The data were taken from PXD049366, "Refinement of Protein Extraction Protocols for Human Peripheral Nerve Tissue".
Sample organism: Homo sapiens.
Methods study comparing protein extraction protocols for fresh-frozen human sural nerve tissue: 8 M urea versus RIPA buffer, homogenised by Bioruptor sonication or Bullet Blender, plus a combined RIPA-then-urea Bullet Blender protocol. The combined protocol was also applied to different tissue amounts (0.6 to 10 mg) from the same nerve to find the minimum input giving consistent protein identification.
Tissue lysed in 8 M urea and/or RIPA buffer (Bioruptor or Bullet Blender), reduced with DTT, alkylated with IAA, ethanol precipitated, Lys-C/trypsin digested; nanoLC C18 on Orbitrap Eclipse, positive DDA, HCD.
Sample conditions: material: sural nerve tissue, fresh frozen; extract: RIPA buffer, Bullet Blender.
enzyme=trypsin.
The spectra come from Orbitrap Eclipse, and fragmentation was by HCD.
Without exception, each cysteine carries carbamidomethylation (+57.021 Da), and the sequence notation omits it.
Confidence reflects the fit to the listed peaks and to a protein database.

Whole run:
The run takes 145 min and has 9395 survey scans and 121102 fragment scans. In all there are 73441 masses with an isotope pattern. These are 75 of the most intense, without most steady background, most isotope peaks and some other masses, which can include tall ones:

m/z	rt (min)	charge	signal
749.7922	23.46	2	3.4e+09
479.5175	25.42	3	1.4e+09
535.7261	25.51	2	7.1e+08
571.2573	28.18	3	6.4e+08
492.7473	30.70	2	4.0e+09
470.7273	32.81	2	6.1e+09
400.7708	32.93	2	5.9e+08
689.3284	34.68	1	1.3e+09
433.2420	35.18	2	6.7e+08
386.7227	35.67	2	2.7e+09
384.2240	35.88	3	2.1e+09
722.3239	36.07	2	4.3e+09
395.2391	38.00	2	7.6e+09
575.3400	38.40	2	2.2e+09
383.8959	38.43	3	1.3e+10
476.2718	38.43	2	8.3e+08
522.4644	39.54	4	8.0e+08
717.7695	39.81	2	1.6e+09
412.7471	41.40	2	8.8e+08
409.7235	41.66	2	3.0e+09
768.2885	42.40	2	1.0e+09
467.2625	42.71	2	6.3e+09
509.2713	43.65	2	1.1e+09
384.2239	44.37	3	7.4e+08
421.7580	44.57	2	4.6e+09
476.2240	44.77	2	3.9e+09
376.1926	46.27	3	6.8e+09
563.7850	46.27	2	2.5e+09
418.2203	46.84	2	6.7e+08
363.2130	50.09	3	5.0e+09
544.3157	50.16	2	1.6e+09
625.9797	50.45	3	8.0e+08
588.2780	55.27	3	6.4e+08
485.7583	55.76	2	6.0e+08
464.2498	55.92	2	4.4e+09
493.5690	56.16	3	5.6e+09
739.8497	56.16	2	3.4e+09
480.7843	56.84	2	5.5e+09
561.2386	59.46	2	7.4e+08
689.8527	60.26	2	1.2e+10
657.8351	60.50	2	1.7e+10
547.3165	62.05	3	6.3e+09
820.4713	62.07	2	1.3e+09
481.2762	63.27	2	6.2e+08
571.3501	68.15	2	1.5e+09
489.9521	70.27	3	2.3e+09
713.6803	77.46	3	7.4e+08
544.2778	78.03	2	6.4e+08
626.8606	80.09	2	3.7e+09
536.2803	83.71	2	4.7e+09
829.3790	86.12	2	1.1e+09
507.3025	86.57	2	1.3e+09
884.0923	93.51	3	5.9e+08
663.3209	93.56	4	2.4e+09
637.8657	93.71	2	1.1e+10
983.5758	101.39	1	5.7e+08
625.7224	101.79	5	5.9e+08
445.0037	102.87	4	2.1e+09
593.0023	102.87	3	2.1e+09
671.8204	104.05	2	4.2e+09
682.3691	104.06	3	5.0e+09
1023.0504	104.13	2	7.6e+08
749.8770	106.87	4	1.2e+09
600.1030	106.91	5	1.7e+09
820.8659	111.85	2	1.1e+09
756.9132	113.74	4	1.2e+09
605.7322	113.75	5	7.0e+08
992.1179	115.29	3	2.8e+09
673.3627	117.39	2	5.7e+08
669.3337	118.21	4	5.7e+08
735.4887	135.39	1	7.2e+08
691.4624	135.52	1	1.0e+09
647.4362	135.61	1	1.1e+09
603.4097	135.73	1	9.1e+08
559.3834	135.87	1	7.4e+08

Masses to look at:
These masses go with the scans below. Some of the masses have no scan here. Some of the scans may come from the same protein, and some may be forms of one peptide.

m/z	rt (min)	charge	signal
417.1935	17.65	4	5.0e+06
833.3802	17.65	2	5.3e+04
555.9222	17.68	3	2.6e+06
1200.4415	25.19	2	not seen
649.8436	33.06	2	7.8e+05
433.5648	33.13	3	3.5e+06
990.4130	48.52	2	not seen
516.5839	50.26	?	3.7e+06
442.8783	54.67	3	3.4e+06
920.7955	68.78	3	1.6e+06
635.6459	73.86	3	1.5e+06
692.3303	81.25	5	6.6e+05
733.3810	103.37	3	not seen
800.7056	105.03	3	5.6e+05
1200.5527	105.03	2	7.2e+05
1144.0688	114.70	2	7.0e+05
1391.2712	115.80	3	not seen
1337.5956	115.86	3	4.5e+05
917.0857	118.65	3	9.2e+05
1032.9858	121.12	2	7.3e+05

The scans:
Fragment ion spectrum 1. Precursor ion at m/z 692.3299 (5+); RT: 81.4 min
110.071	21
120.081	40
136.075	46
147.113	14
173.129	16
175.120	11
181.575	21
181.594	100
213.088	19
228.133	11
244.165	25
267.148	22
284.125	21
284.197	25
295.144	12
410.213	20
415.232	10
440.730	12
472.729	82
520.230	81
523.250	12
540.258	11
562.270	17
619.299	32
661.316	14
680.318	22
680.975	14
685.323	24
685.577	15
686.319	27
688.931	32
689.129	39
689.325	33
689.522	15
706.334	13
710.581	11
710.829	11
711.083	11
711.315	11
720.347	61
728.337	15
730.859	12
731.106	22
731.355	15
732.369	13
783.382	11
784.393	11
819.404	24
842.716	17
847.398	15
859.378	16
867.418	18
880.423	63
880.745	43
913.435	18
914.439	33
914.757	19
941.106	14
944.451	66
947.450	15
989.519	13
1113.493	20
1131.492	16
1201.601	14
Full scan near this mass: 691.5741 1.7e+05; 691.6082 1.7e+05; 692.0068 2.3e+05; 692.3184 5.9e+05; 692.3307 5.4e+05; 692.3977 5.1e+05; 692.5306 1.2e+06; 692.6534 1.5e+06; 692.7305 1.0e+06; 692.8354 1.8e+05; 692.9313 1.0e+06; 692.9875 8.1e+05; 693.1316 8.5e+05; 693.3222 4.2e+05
Peak assignments: 175.12 -> y1 | 520.23 -> y4 | 619.30 -> y5 | 720.35 -> y6 | 819.40 -> y7 | 410.21 -> y7^2 | 989.52 -> y9 | 1201.60 -> y11 | 540.26 -> b5 | 728.34 -> b7 | 859.38 -> b8 | 842.72 -> b22^3 | 880.42 -> b23^3 | 913.44 -> b24^3 | 867.42 -> y15-18^2 | 688.93 -> p-17^5 | 110.07 -> imm. H | 136.08 -> imm. Y | 689.13 -> p-17^5 isotope | 689.33 -> p-17^5 2nd isotope | 689.52 -> p-17^5 3rd isotope
Suggested sequence: HGMTLTSMYQNSNIQIHHYPN(+0.98)GIVTVNCAR, probability 90%
Protein: Transforming growth factor-beta-induced protein ig-h3 (TGFBI, Q15582)

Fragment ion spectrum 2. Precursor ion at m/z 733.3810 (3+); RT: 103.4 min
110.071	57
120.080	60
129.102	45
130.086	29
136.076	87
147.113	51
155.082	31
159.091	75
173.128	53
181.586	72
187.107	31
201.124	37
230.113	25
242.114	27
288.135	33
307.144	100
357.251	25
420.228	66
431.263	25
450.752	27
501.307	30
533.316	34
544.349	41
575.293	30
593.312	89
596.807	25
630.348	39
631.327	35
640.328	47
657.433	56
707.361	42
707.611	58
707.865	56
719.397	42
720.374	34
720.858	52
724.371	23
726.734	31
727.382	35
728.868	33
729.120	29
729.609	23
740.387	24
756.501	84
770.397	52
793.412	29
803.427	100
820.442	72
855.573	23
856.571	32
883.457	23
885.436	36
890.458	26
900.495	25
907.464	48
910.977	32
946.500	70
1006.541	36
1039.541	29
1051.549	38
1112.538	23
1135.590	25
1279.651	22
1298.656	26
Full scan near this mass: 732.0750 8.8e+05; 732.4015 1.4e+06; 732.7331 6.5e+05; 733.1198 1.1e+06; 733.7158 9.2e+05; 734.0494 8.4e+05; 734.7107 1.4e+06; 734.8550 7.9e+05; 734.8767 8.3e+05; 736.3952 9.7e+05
Peak assignments: 147.11 -> y1 | 307.14 -> y2 | 420.23 -> y3 | 533.32 -> y4 | 719.40 -> y5 | 820.44 -> y6 | 1006.54 -> y8 | 1135.59 -> y9 | 1298.66 -> y10 | 803.43 -> y13^2 | 155.08 -> b2 | 242.11 -> b3 | 593.31 -> b6 | 900.50 -> b9 | 450.75 -> b9^2 | 596.81 -> b11^2 | 1279.65 -> b12 | 640.33 -> b12^2 | 740.39 -> b14^2 | 946.50 -> b17^2 | 129.10 -> y1-18 | 130.09 -> y1-17 | 575.29 -> b6-18 | 631.33 -> b12-18^2 | 727.38 -> p-18^3 | 173.13 -> SL-28 internal | 187.11 -> SV internal | 201.12 -> SL internal | 288.14 -> TW internal | 110.07 -> imm. H | 136.08 -> imm. Y | 159.09 -> imm. W
Suggested sequence: PGSLTHPPLYESVTWIICK, probability 99%
Protein: Carbonic anhydrase 1 (CA1, P00915)

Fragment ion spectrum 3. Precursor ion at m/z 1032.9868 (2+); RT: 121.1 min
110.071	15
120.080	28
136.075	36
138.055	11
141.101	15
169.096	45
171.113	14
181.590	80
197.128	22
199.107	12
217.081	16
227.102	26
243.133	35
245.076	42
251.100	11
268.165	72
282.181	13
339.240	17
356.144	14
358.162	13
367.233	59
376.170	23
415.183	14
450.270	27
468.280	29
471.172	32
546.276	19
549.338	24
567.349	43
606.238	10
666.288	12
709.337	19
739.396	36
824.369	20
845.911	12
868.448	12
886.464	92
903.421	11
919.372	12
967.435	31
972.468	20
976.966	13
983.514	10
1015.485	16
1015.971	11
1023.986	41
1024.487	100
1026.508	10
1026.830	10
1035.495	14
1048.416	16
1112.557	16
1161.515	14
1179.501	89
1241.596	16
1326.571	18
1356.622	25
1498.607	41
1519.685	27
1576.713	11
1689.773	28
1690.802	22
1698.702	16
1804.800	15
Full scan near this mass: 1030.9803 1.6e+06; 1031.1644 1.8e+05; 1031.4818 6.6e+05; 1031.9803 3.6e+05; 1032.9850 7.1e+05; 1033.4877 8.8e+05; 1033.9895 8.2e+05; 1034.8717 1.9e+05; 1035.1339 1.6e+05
Peak assignments: 376.17 -> y3 | 546.28 -> y5 | 709.34 -> y6 | 824.37 -> y7 | 1179.50 -> y10 | 1326.57 -> y11 | 1498.61 -> y13 | 169.10 -> b2 | 268.17 -> b3 | 367.23 -> b4 | 468.28 -> b5 | 567.35 -> b6 | 739.40 -> b8 | 886.46 -> b9 | 983.51 -> b10 | 1112.56 -> b11 | 1241.60 -> b12 | 1356.62 -> b13 | 1519.69 -> b14 | 1576.71 -> b15 | 243.13 -> y2-18 | 358.16 -> y3-18 | 450.27 -> b5-18 | 549.34 -> b6-18 | 868.45 -> b9-18 | 141.10 -> a2 | 339.24 -> a4 | 1023.99 -> p-18^2 | 171.11 -> AV internal | 199.11 -> PE-28 internal | 217.08 -> ED-28 internal | 227.10 -> PE internal | 245.08 -> ED internal | 356.14 -> PEE internal | 415.18 -> GLDE internal | 471.17 -> PEED internal | 120.08 -> imm. F | 136.08 -> imm. Y | 1024.49 -> p-18^2 isotope
Suggested sequence: PAVVTVGDFPEEDYGLDEI, probability 99%
Protein: Tubulin-folding cofactor B (TBCB, Q99426)

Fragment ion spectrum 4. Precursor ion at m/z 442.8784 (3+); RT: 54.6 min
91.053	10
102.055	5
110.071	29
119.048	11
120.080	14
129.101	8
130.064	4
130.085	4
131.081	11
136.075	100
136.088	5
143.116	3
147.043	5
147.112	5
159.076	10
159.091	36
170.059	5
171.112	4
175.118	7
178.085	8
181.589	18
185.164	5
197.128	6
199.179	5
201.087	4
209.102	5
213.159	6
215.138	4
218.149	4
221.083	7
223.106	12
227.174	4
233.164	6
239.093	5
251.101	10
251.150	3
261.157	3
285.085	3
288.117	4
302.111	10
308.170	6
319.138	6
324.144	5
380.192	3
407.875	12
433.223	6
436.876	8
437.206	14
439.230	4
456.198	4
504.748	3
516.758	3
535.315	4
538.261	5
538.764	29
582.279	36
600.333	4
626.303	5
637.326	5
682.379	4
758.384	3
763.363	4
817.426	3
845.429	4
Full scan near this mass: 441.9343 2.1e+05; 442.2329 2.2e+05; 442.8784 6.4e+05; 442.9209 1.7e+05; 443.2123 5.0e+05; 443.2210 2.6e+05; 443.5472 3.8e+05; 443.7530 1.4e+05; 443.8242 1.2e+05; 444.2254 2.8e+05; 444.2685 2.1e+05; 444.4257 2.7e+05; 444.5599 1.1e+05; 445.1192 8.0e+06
Peak assignments: 319.14 -> y2 | 456.20 -> y3 | 626.30 -> y5 | 763.36 -> y6 | 538.76 -> y9^2 | 582.28 -> y10^2 | 251.10 -> b2 | 504.75 -> b9^2 | 302.11 -> y2-17 | 223.11 -> a2 | 436.88 -> p-18^3 | 437.21 -> p-17^3 | 131.08 -> SA-28 internal | 143.12 -> VA-28 internal | 159.08 -> SA internal | 171.11 -> VA internal | 201.09 -> AE internal | 209.10 -> AH internal | 251.15 -> LH internal | 288.12 -> SAE internal | 308.17 -> HVA internal | 324.14 -> HW internal | 380.19 -> ELH internal | 102.06 -> imm. E | 110.07 -> imm. H | 136.08 -> imm. Y | 159.09 -> imm. W
Suggested sequence: YSAELHVAHWN, probability 99%
Protein: Carbonic anhydrase 1 (CA1, P00915)

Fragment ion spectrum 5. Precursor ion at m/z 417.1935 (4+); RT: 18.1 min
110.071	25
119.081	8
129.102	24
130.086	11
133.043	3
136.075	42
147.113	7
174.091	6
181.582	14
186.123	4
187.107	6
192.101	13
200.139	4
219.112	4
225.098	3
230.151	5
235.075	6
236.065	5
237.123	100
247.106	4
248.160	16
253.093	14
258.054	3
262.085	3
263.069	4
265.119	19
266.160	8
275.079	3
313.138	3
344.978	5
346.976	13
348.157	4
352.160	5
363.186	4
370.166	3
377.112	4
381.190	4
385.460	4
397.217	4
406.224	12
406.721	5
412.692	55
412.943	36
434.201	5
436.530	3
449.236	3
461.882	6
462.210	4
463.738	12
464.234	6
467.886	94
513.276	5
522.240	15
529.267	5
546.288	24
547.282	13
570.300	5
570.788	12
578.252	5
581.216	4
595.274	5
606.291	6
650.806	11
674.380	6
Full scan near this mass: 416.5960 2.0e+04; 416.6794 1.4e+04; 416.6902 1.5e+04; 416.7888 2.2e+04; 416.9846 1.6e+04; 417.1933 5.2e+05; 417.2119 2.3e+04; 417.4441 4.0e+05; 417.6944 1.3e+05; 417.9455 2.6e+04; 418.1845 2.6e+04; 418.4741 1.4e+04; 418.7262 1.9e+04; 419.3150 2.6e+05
Peak assignments: 147.11 -> y1 | 248.16 -> y2 | 449.24 -> y4 | 546.29 -> y5 | 674.38 -> y6 | 406.22 -> y7^2 | 463.74 -> y8^2 | 513.28 -> y9^2 | 570.79 -> y10^2 | 650.81 -> y11^2 | 434.20 -> y11^3 | 467.89 -> y12^3 | 522.24 -> y13^3 | 265.12 -> b2 | 129.10 -> y1-18 | 130.09 -> y1-17 | 230.15 -> y2-18 | 529.27 -> y5-17 | 397.22 -> y7-18^2 | 247.11 -> b2-18 | 348.16 -> b3-18 | 237.12 -> a2 | 412.69 -> p-18^4 | 412.94 -> p-17^4 | 225.10 -> DH-28 internal | 253.09 -> DH internal | 262.09 -> TC internal | 266.16 -> HK internal | 352.16 -> VDH internal | 377.11 -> TCN(+0.98) internal | 381.19 -> DHK internal | 110.07 -> imm. H | 133.04 -> imm. C(cam) | 136.08 -> imm. Y
Suggested sequence: TYTCN(+0.98)VDHKPSNTK, probability 98%
Protein: Immunoglobulin heavy constant gamma 2 (IGHG2, P01859) (or a close relative)

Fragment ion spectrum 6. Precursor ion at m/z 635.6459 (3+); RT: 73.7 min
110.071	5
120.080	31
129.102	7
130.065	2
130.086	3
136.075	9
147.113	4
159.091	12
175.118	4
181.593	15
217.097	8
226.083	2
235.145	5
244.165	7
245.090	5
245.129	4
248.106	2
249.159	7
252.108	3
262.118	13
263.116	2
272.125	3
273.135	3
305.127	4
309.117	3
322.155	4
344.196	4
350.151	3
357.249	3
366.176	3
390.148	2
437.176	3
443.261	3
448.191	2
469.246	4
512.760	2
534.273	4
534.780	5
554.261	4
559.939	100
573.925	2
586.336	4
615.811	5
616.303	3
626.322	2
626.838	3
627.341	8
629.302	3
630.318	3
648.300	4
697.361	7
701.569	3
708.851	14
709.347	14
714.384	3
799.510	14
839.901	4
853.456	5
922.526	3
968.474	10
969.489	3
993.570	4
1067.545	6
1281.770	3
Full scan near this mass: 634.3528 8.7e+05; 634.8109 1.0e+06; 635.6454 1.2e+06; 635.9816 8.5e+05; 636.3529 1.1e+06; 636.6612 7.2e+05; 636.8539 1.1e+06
Peak assignments: 147.11 -> y1 | 469.25 -> y4 | 697.36 -> y6 | 853.46 -> y8 | 968.47 -> y9 | 1067.55 -> y10 | 534.27 -> y10^2 | 615.81 -> y11^2 | 708.85 -> y12^2 | 559.94 -> y14^3 | 129.10 -> y1-18 | 130.09 -> y1-17 | 272.13 -> VDG internal | 366.18 -> EVH internal | 110.07 -> imm. H | 120.08 -> imm. F | 136.08 -> imm. Y | 159.09 -> imm. W | 709.35 -> y12^2 isotope
Suggested sequence: VQFNWYVDGVEVHNAK, probability 99%
Protein: Immunoglobulin heavy constant gamma 2 (IGHG2, P01859) (or a close relative)

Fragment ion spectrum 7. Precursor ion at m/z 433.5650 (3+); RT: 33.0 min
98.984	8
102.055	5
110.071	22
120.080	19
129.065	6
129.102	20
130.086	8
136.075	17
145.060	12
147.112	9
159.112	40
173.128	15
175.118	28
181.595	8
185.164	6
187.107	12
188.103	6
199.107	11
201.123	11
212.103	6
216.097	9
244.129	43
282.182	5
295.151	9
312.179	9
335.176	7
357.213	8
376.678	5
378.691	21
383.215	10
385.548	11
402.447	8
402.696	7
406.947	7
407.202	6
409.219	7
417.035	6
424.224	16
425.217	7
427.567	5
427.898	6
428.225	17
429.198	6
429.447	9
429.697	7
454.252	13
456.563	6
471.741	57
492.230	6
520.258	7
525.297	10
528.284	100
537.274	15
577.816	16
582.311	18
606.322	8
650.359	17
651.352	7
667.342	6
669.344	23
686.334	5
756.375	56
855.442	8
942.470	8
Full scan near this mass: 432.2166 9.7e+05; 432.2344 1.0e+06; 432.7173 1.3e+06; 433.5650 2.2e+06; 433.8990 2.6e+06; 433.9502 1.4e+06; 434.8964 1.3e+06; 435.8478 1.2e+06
Peak assignments: 175.12 -> y1 | 312.18 -> y2 | 383.22 -> y3 | 454.25 -> y4 | 582.31 -> y6 | 669.34 -> y7 | 335.18 -> y7^2 | 756.38 -> y8 | 378.69 -> y8^2 | 855.44 -> y9 | 428.23 -> y9^2 | 942.47 -> y10 | 471.74 -> y10^2 | 528.28 -> y11^2 | 577.82 -> y12^2 | 385.55 -> y12^3 | 606.32 -> y13^2 | 145.06 -> b2 | 244.13 -> b3 | 357.21 -> b4 | 295.15 -> y2-17 | 427.57 -> p-18^3 | 129.07 -> GA internal | 159.11 -> SV-28 internal | 173.13 -> LS-28 internal | 187.11 -> SV internal | 201.12 -> LS internal | 216.10 -> SGA internal | 110.07 -> imm. H | 427.90 -> p-18^3 isotope
Suggested sequence: SGVLSVSSGAAAHR, probability 99%
Protein: Laminin subunit alpha-4 (LAMA4, Q16363)

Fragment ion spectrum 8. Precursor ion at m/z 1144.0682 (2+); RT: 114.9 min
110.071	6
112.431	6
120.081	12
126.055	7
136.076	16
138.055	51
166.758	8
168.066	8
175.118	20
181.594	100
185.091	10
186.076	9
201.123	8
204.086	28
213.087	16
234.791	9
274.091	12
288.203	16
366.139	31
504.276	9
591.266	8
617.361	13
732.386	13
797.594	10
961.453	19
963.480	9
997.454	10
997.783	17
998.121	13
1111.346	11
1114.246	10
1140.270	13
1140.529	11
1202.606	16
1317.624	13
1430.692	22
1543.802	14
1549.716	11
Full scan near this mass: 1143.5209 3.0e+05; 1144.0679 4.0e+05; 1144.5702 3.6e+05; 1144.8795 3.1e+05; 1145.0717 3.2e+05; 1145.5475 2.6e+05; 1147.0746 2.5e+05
Peak assignments: 175.12 -> y1 | 288.20 -> y2 | 504.28 -> y4 | 617.36 -> y5 | 732.39 -> y6 | 961.45 -> y8 | 1202.61 -> y10 | 1317.62 -> y11 | 1430.69 -> y12 | 1543.80 -> y13
Suggested sequence: EISPDTTLLDLQNN(+0.98)DISELR, probability 80%; or EISPDTTLLDLQN(+0.98)NDISELR, probability 20%
Protein: Biglycan (BGN, P21810)

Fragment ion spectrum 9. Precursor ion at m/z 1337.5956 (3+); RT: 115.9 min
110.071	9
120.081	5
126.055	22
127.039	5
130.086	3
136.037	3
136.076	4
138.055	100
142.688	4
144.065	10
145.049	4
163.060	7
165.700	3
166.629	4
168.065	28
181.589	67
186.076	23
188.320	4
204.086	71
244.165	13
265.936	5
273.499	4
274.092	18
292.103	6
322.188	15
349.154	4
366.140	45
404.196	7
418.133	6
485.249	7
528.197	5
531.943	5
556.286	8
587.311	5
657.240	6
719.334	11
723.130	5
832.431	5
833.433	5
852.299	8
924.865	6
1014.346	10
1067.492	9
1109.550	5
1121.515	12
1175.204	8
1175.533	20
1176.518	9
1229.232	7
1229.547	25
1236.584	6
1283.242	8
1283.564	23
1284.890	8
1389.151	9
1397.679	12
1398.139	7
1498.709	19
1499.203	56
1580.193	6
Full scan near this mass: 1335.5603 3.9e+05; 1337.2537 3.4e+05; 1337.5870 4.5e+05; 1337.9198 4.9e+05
Peak assignments: 244.17 -> y2 | 404.20 -> y3 | 719.33 -> y6 | 832.43 -> y7 | 1236.58 -> y10 | 322.19 -> b3 | 485.25 -> b4 | 556.29 -> b5 | 130.09 -> y1-17 | 138.06 -> ox HexNAc fragment | 144.07 -> ox HexNAc fragment | 168.07 -> ox HexNAc-2H2O | 186.08 -> ox HexNAc-H2O | 204.09 -> ox HexNAc | 366.14 -> ox HexHexNAc | 528.20 -> ox Hex2HexNAc | 1175.20 -> Y4^3 | 1229.23 -> Y5^3 | 1498.71 -> Y1^2 | 110.07 -> imm. H | 120.08 -> imm. F | 136.08 -> imm. Y | 833.43 -> y7 isotope | 1175.53 -> Y4^3 isotope | 1499.20 -> Y1^2 isotope
Suggested sequence: AIHYALNCCGLAGGVEQFISDICPK, glycosylated (about 1216 Da of glycan, composition uncertain), taking the precursor as the M+1 isotope peak, probability 90%
Protein: CD9 antigen (CD9, P21926)

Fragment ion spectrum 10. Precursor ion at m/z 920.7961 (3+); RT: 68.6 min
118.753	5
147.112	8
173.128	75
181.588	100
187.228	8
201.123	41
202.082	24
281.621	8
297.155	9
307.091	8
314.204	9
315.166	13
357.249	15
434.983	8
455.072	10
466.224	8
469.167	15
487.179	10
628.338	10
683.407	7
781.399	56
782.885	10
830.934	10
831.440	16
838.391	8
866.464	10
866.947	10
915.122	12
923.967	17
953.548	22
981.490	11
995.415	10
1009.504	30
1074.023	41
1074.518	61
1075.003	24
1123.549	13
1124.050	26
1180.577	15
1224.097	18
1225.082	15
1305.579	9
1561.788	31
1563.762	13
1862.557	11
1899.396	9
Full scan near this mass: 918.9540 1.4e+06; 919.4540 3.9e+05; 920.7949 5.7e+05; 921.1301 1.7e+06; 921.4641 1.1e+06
Peak assignments: 147.11 -> y1 | 357.25 -> y3 | 683.41 -> y6 | 953.55 -> y8 | 1561.79 -> y13 | 781.40 -> y13^2 | 830.93 -> y14^2 | 866.46 -> y15^2 | 1009.50 -> y18^2 | 1074.02 -> y19^2 | 1123.55 -> y20^2 | 1180.58 -> y21^2 | 1224.10 -> y22^2 | 201.12 -> b2 | 314.20 -> b3 | 838.39 -> b16-17^2 | 173.13 -> a2 | 915.12 -> p-17^3 | 202.08 -> SN internal | 297.16 -> LSN-18 internal | 315.17 -> LSN internal | 831.44 -> y14^2 isotope | 1074.52 -> y19^2 isotope | 1124.05 -> y20^2 isotope
Suggested sequence: SLLSNVEGDNAVPMQHN(+0.98)NRPTQPLK, probability 85%; or SLLSNVEGDNAVPMQ(+0.98)HNNRPTQPLK, probability 10%
Protein: Carbonic anhydrase 1 (CA1, P00915)

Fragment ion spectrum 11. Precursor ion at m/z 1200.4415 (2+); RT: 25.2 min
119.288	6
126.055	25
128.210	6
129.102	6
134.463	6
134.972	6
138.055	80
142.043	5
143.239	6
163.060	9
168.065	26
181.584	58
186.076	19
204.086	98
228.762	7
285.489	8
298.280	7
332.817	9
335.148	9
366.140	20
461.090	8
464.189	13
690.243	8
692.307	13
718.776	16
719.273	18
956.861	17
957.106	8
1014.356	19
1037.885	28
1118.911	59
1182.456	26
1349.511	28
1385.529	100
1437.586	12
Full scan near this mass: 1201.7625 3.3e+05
Peak assignments: 335.15 -> y2 | 464.19 -> y3 | 692.31 -> y5 | 719.27 -> b6 | 138.06 -> ox HexNAc fragment | 168.07 -> ox HexNAc-2H2O | 186.08 -> ox HexNAc-H2O | 204.09 -> ox HexNAc | 366.14 -> ox HexHexNAc | 956.86 -> Y4^2 | 1037.89 -> Y5^2 | 1182.46 -> Y0 | 1385.53 -> Y1
Suggested sequence: N(+1216.42)CTDIDECR via the M+1 peak, probability 90%
Protein: Fibrillin-1 (FBN1, P35555) (or a close relative)

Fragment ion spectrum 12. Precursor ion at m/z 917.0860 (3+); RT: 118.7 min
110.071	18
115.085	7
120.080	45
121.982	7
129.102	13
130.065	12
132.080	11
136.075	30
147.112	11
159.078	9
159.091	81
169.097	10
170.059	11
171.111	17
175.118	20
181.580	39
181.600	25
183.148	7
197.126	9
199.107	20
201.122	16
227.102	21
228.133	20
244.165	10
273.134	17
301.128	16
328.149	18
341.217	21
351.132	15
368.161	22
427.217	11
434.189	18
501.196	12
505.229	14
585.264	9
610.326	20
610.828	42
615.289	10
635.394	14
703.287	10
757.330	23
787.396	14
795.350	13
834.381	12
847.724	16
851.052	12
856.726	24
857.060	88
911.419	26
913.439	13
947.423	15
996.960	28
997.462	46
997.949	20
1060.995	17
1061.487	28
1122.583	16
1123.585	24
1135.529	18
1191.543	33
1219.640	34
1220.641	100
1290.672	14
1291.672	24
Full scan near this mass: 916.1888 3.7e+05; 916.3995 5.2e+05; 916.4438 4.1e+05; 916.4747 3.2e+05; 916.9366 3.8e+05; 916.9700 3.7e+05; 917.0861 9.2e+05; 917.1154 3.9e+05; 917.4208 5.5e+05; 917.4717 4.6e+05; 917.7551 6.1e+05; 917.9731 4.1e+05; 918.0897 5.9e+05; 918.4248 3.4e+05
Peak assignments: 368.16 -> y2 | 757.33 -> y5 | 851.05 -> y21^3 | 199.11 -> b2 | 328.15 -> b3 | 427.22 -> b4 | 834.38 -> b15^2 | 947.42 -> b17^2 | 996.96 -> b18^2 | 1061.00 -> b19^2 | 1191.54 -> b21^2 | 171.11 -> a2 | 911.42 -> p-17^3 | 110.07 -> imm. H | 120.08 -> imm. F | 136.08 -> imm. Y | 159.09 -> imm. W | 997.46 -> b18^2 isotope
Suggested sequence: TPEVTCVVVDVSHEDPEVQFNWY, probability 90%
Protein: Immunoglobulin heavy constant gamma 2 (IGHG2, P01859)

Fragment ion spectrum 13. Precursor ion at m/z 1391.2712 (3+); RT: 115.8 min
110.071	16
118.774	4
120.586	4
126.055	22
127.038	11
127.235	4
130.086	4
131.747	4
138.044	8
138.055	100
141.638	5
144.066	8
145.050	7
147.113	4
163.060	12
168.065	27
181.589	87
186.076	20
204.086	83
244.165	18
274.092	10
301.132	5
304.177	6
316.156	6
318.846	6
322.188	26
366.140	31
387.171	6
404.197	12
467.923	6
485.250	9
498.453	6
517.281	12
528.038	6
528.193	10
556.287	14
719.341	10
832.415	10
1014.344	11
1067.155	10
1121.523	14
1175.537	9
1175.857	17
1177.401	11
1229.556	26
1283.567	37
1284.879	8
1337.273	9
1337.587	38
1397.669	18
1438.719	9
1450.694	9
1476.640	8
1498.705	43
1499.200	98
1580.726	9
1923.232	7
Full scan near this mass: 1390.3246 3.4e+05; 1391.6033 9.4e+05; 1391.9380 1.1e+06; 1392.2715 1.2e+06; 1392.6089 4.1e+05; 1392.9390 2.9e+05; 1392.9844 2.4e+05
Peak assignments: 147.11 -> y1 | 244.17 -> y2 | 404.20 -> y3 | 517.28 -> y4 | 719.34 -> y6 | 322.19 -> b3 | 485.25 -> b4 | 556.29 -> b5 | 130.09 -> y1-17 | 387.17 -> y3-17 | 304.18 -> b3-18 | 138.06 -> ox HexNAc fragment | 144.07 -> ox HexNAc fragment | 168.07 -> ox HexNAc-2H2O | 186.08 -> ox HexNAc-H2O | 204.09 -> ox HexNAc | 366.14 -> ox HexHexNAc | 528.19 -> ox Hex2HexNAc | 1067.16 -> Y2^3 | 1498.71 -> Y1^2 | 301.13 -> HY internal | 110.07 -> imm. H | 1499.20 -> Y1^2 isotope
Suggested sequence: AIHYALN(+1378.48)CCGLAGGVEQFISDICPK, probability 90%
Protein: CD9 antigen (CD9, P21926)

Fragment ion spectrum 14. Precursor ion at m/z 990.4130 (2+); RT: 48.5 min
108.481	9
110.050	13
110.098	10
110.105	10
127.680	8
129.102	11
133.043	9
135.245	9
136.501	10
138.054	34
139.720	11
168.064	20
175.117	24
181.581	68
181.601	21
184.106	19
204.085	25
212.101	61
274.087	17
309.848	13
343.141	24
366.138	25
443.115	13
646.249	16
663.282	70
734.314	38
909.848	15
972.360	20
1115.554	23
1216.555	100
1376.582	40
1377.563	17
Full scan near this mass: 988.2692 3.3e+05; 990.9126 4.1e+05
Peak assignments: 175.12 -> y1 | 663.28 -> y6 | 734.31 -> y7 | 1216.56 -> y12 | 1376.58 -> y13 | 212.10 -> b2 | 343.14 -> b3 | 646.25 -> y6-17 | 184.11 -> a2 | 133.04 -> imm. C(cam)
Suggested sequence: PNMCTCPSGQIAPSCGSR, probability 90%
Protein: Fibrillin-1 (FBN1, P35555)

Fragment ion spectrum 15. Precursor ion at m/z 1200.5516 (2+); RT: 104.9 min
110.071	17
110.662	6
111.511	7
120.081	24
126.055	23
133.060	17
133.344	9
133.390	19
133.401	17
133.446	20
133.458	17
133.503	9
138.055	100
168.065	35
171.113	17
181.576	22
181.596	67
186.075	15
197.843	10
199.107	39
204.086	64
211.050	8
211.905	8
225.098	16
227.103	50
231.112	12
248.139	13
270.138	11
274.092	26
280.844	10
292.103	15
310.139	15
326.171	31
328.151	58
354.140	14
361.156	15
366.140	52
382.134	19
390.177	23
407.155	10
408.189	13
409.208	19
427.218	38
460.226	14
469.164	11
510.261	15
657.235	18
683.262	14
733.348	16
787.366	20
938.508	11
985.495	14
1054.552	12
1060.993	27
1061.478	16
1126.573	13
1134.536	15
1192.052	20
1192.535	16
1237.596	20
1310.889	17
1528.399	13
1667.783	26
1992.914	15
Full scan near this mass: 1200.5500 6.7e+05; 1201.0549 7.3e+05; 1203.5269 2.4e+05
Relative to scan 12, the neutral mass is about 349.15 Da lighter. Shared peaks include scan 12's b2, b3, b4 and b19^2. Shifted by that mass: scan 12's y5 to 408.19 (y3 here).
Peak assignments: 133.06 -> y1 | 408.19 -> y3 | 733.35 -> y6 | 199.11 -> b2 | 328.15 -> b3 | 427.22 -> b4 | 787.37 -> b7 | 985.50 -> b9 | 1667.78 -> b15 | 1992.91 -> b18 | 1060.99 -> b19^2 | 1134.54 -> b20^2 | 390.18 -> y3-18 | 310.14 -> b3-18 | 409.21 -> b4-18 | 510.26 -> b5-18 | 171.11 -> a2 | 1192.05 -> p-17^2 | 326.17 -> PEV internal | 354.14 -> SHE internal | 361.16 -> VTC internal | 382.13 -> HED internal | 460.23 -> VTCV internal | 469.16 -> SHED internal | 110.07 -> imm. H | 120.08 -> imm. F
Suggested sequence: TPEVTCVVVDVSHEDPEVQFN, probability 90%
Protein: Immunoglobulin heavy constant gamma 2 (IGHG2, P01859)

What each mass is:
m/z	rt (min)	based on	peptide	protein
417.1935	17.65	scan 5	TYTCN(+0.98)VDHKPSNTK	IGHG2 (or a close relative)
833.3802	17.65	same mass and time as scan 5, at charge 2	TYTCN(+0.98)VDHKPSNTK	IGHG2 (or a close relative)
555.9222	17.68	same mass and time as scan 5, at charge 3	TYTCN(+0.98)VDHKPSNTK	IGHG2 (or a close relative)
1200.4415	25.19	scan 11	N(+1216.42)CTDIDECR via the M+1 peak	FBN1 (or a close relative)
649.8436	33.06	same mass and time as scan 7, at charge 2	SGVLSVSSGAAAHR	LAMA4
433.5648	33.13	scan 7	SGVLSVSSGAAAHR	LAMA4
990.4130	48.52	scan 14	PNMCTCPSGQIAPSCGSR	FBN1
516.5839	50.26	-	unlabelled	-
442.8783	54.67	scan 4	YSAELHVAHWN	CA1
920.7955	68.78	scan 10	SLLSNVEGDNAVPMQHN(+0.98)NRPTQPLK (site uncertain)	CA1
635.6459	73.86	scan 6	VQFNWYVDGVEVHNAK	IGHG2 (or a close relative)
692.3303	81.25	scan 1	HGMTLTSMYQNSNIQIHHYPN(+0.98)GIVTVNCAR	TGFBI
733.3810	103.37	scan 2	PGSLTHPPLYESVTWIICK	CA1
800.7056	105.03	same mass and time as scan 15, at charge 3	TPEVTCVVVDVSHEDPEVQFN	IGHG2
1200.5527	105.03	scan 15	TPEVTCVVVDVSHEDPEVQFN	IGHG2
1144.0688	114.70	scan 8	EISPDTTLLDLQNN(+0.98)DISELR (site uncertain)	BGN
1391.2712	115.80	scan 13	AIHYALN(+1378.48)CCGLAGGVEQFISDICPK	CD9
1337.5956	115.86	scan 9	AIHYALNCCGLAGGVEQFISDICPK carrying about 1216 Da of N-glycan of unsettled composition, taking the precursor as the M+1 isotope peak	CD9
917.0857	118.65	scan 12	TPEVTCVVVDVSHEDPEVQFNWY	IGHG2
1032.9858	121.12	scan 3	PAVVTVGDFPEEDYGLDEI	TBCB

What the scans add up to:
- Scans 2, 4 and 10: 3 peptides of Carbonic anhydrase 1 (CA1, P00915). These scans cover residues 115-125, 196-214 and 229-253 of its 261 residues.
- Scans 5, 6, 12 and 15: 4 peptides of Immunoglobulin heavy constant gamma 2 (IGHG2, P01859). These scans cover residues 80-93 and 135-167 of its 395 residues. 2 of the peptides could also come from a close relative.
- Scans 11 and 14: 2 peptides of Fibrillin-1 (FBN1, P35555). These scans cover residues 97-114 and 1067-1075 of its 2871 residues. 1 of the peptides could also come from a close relative.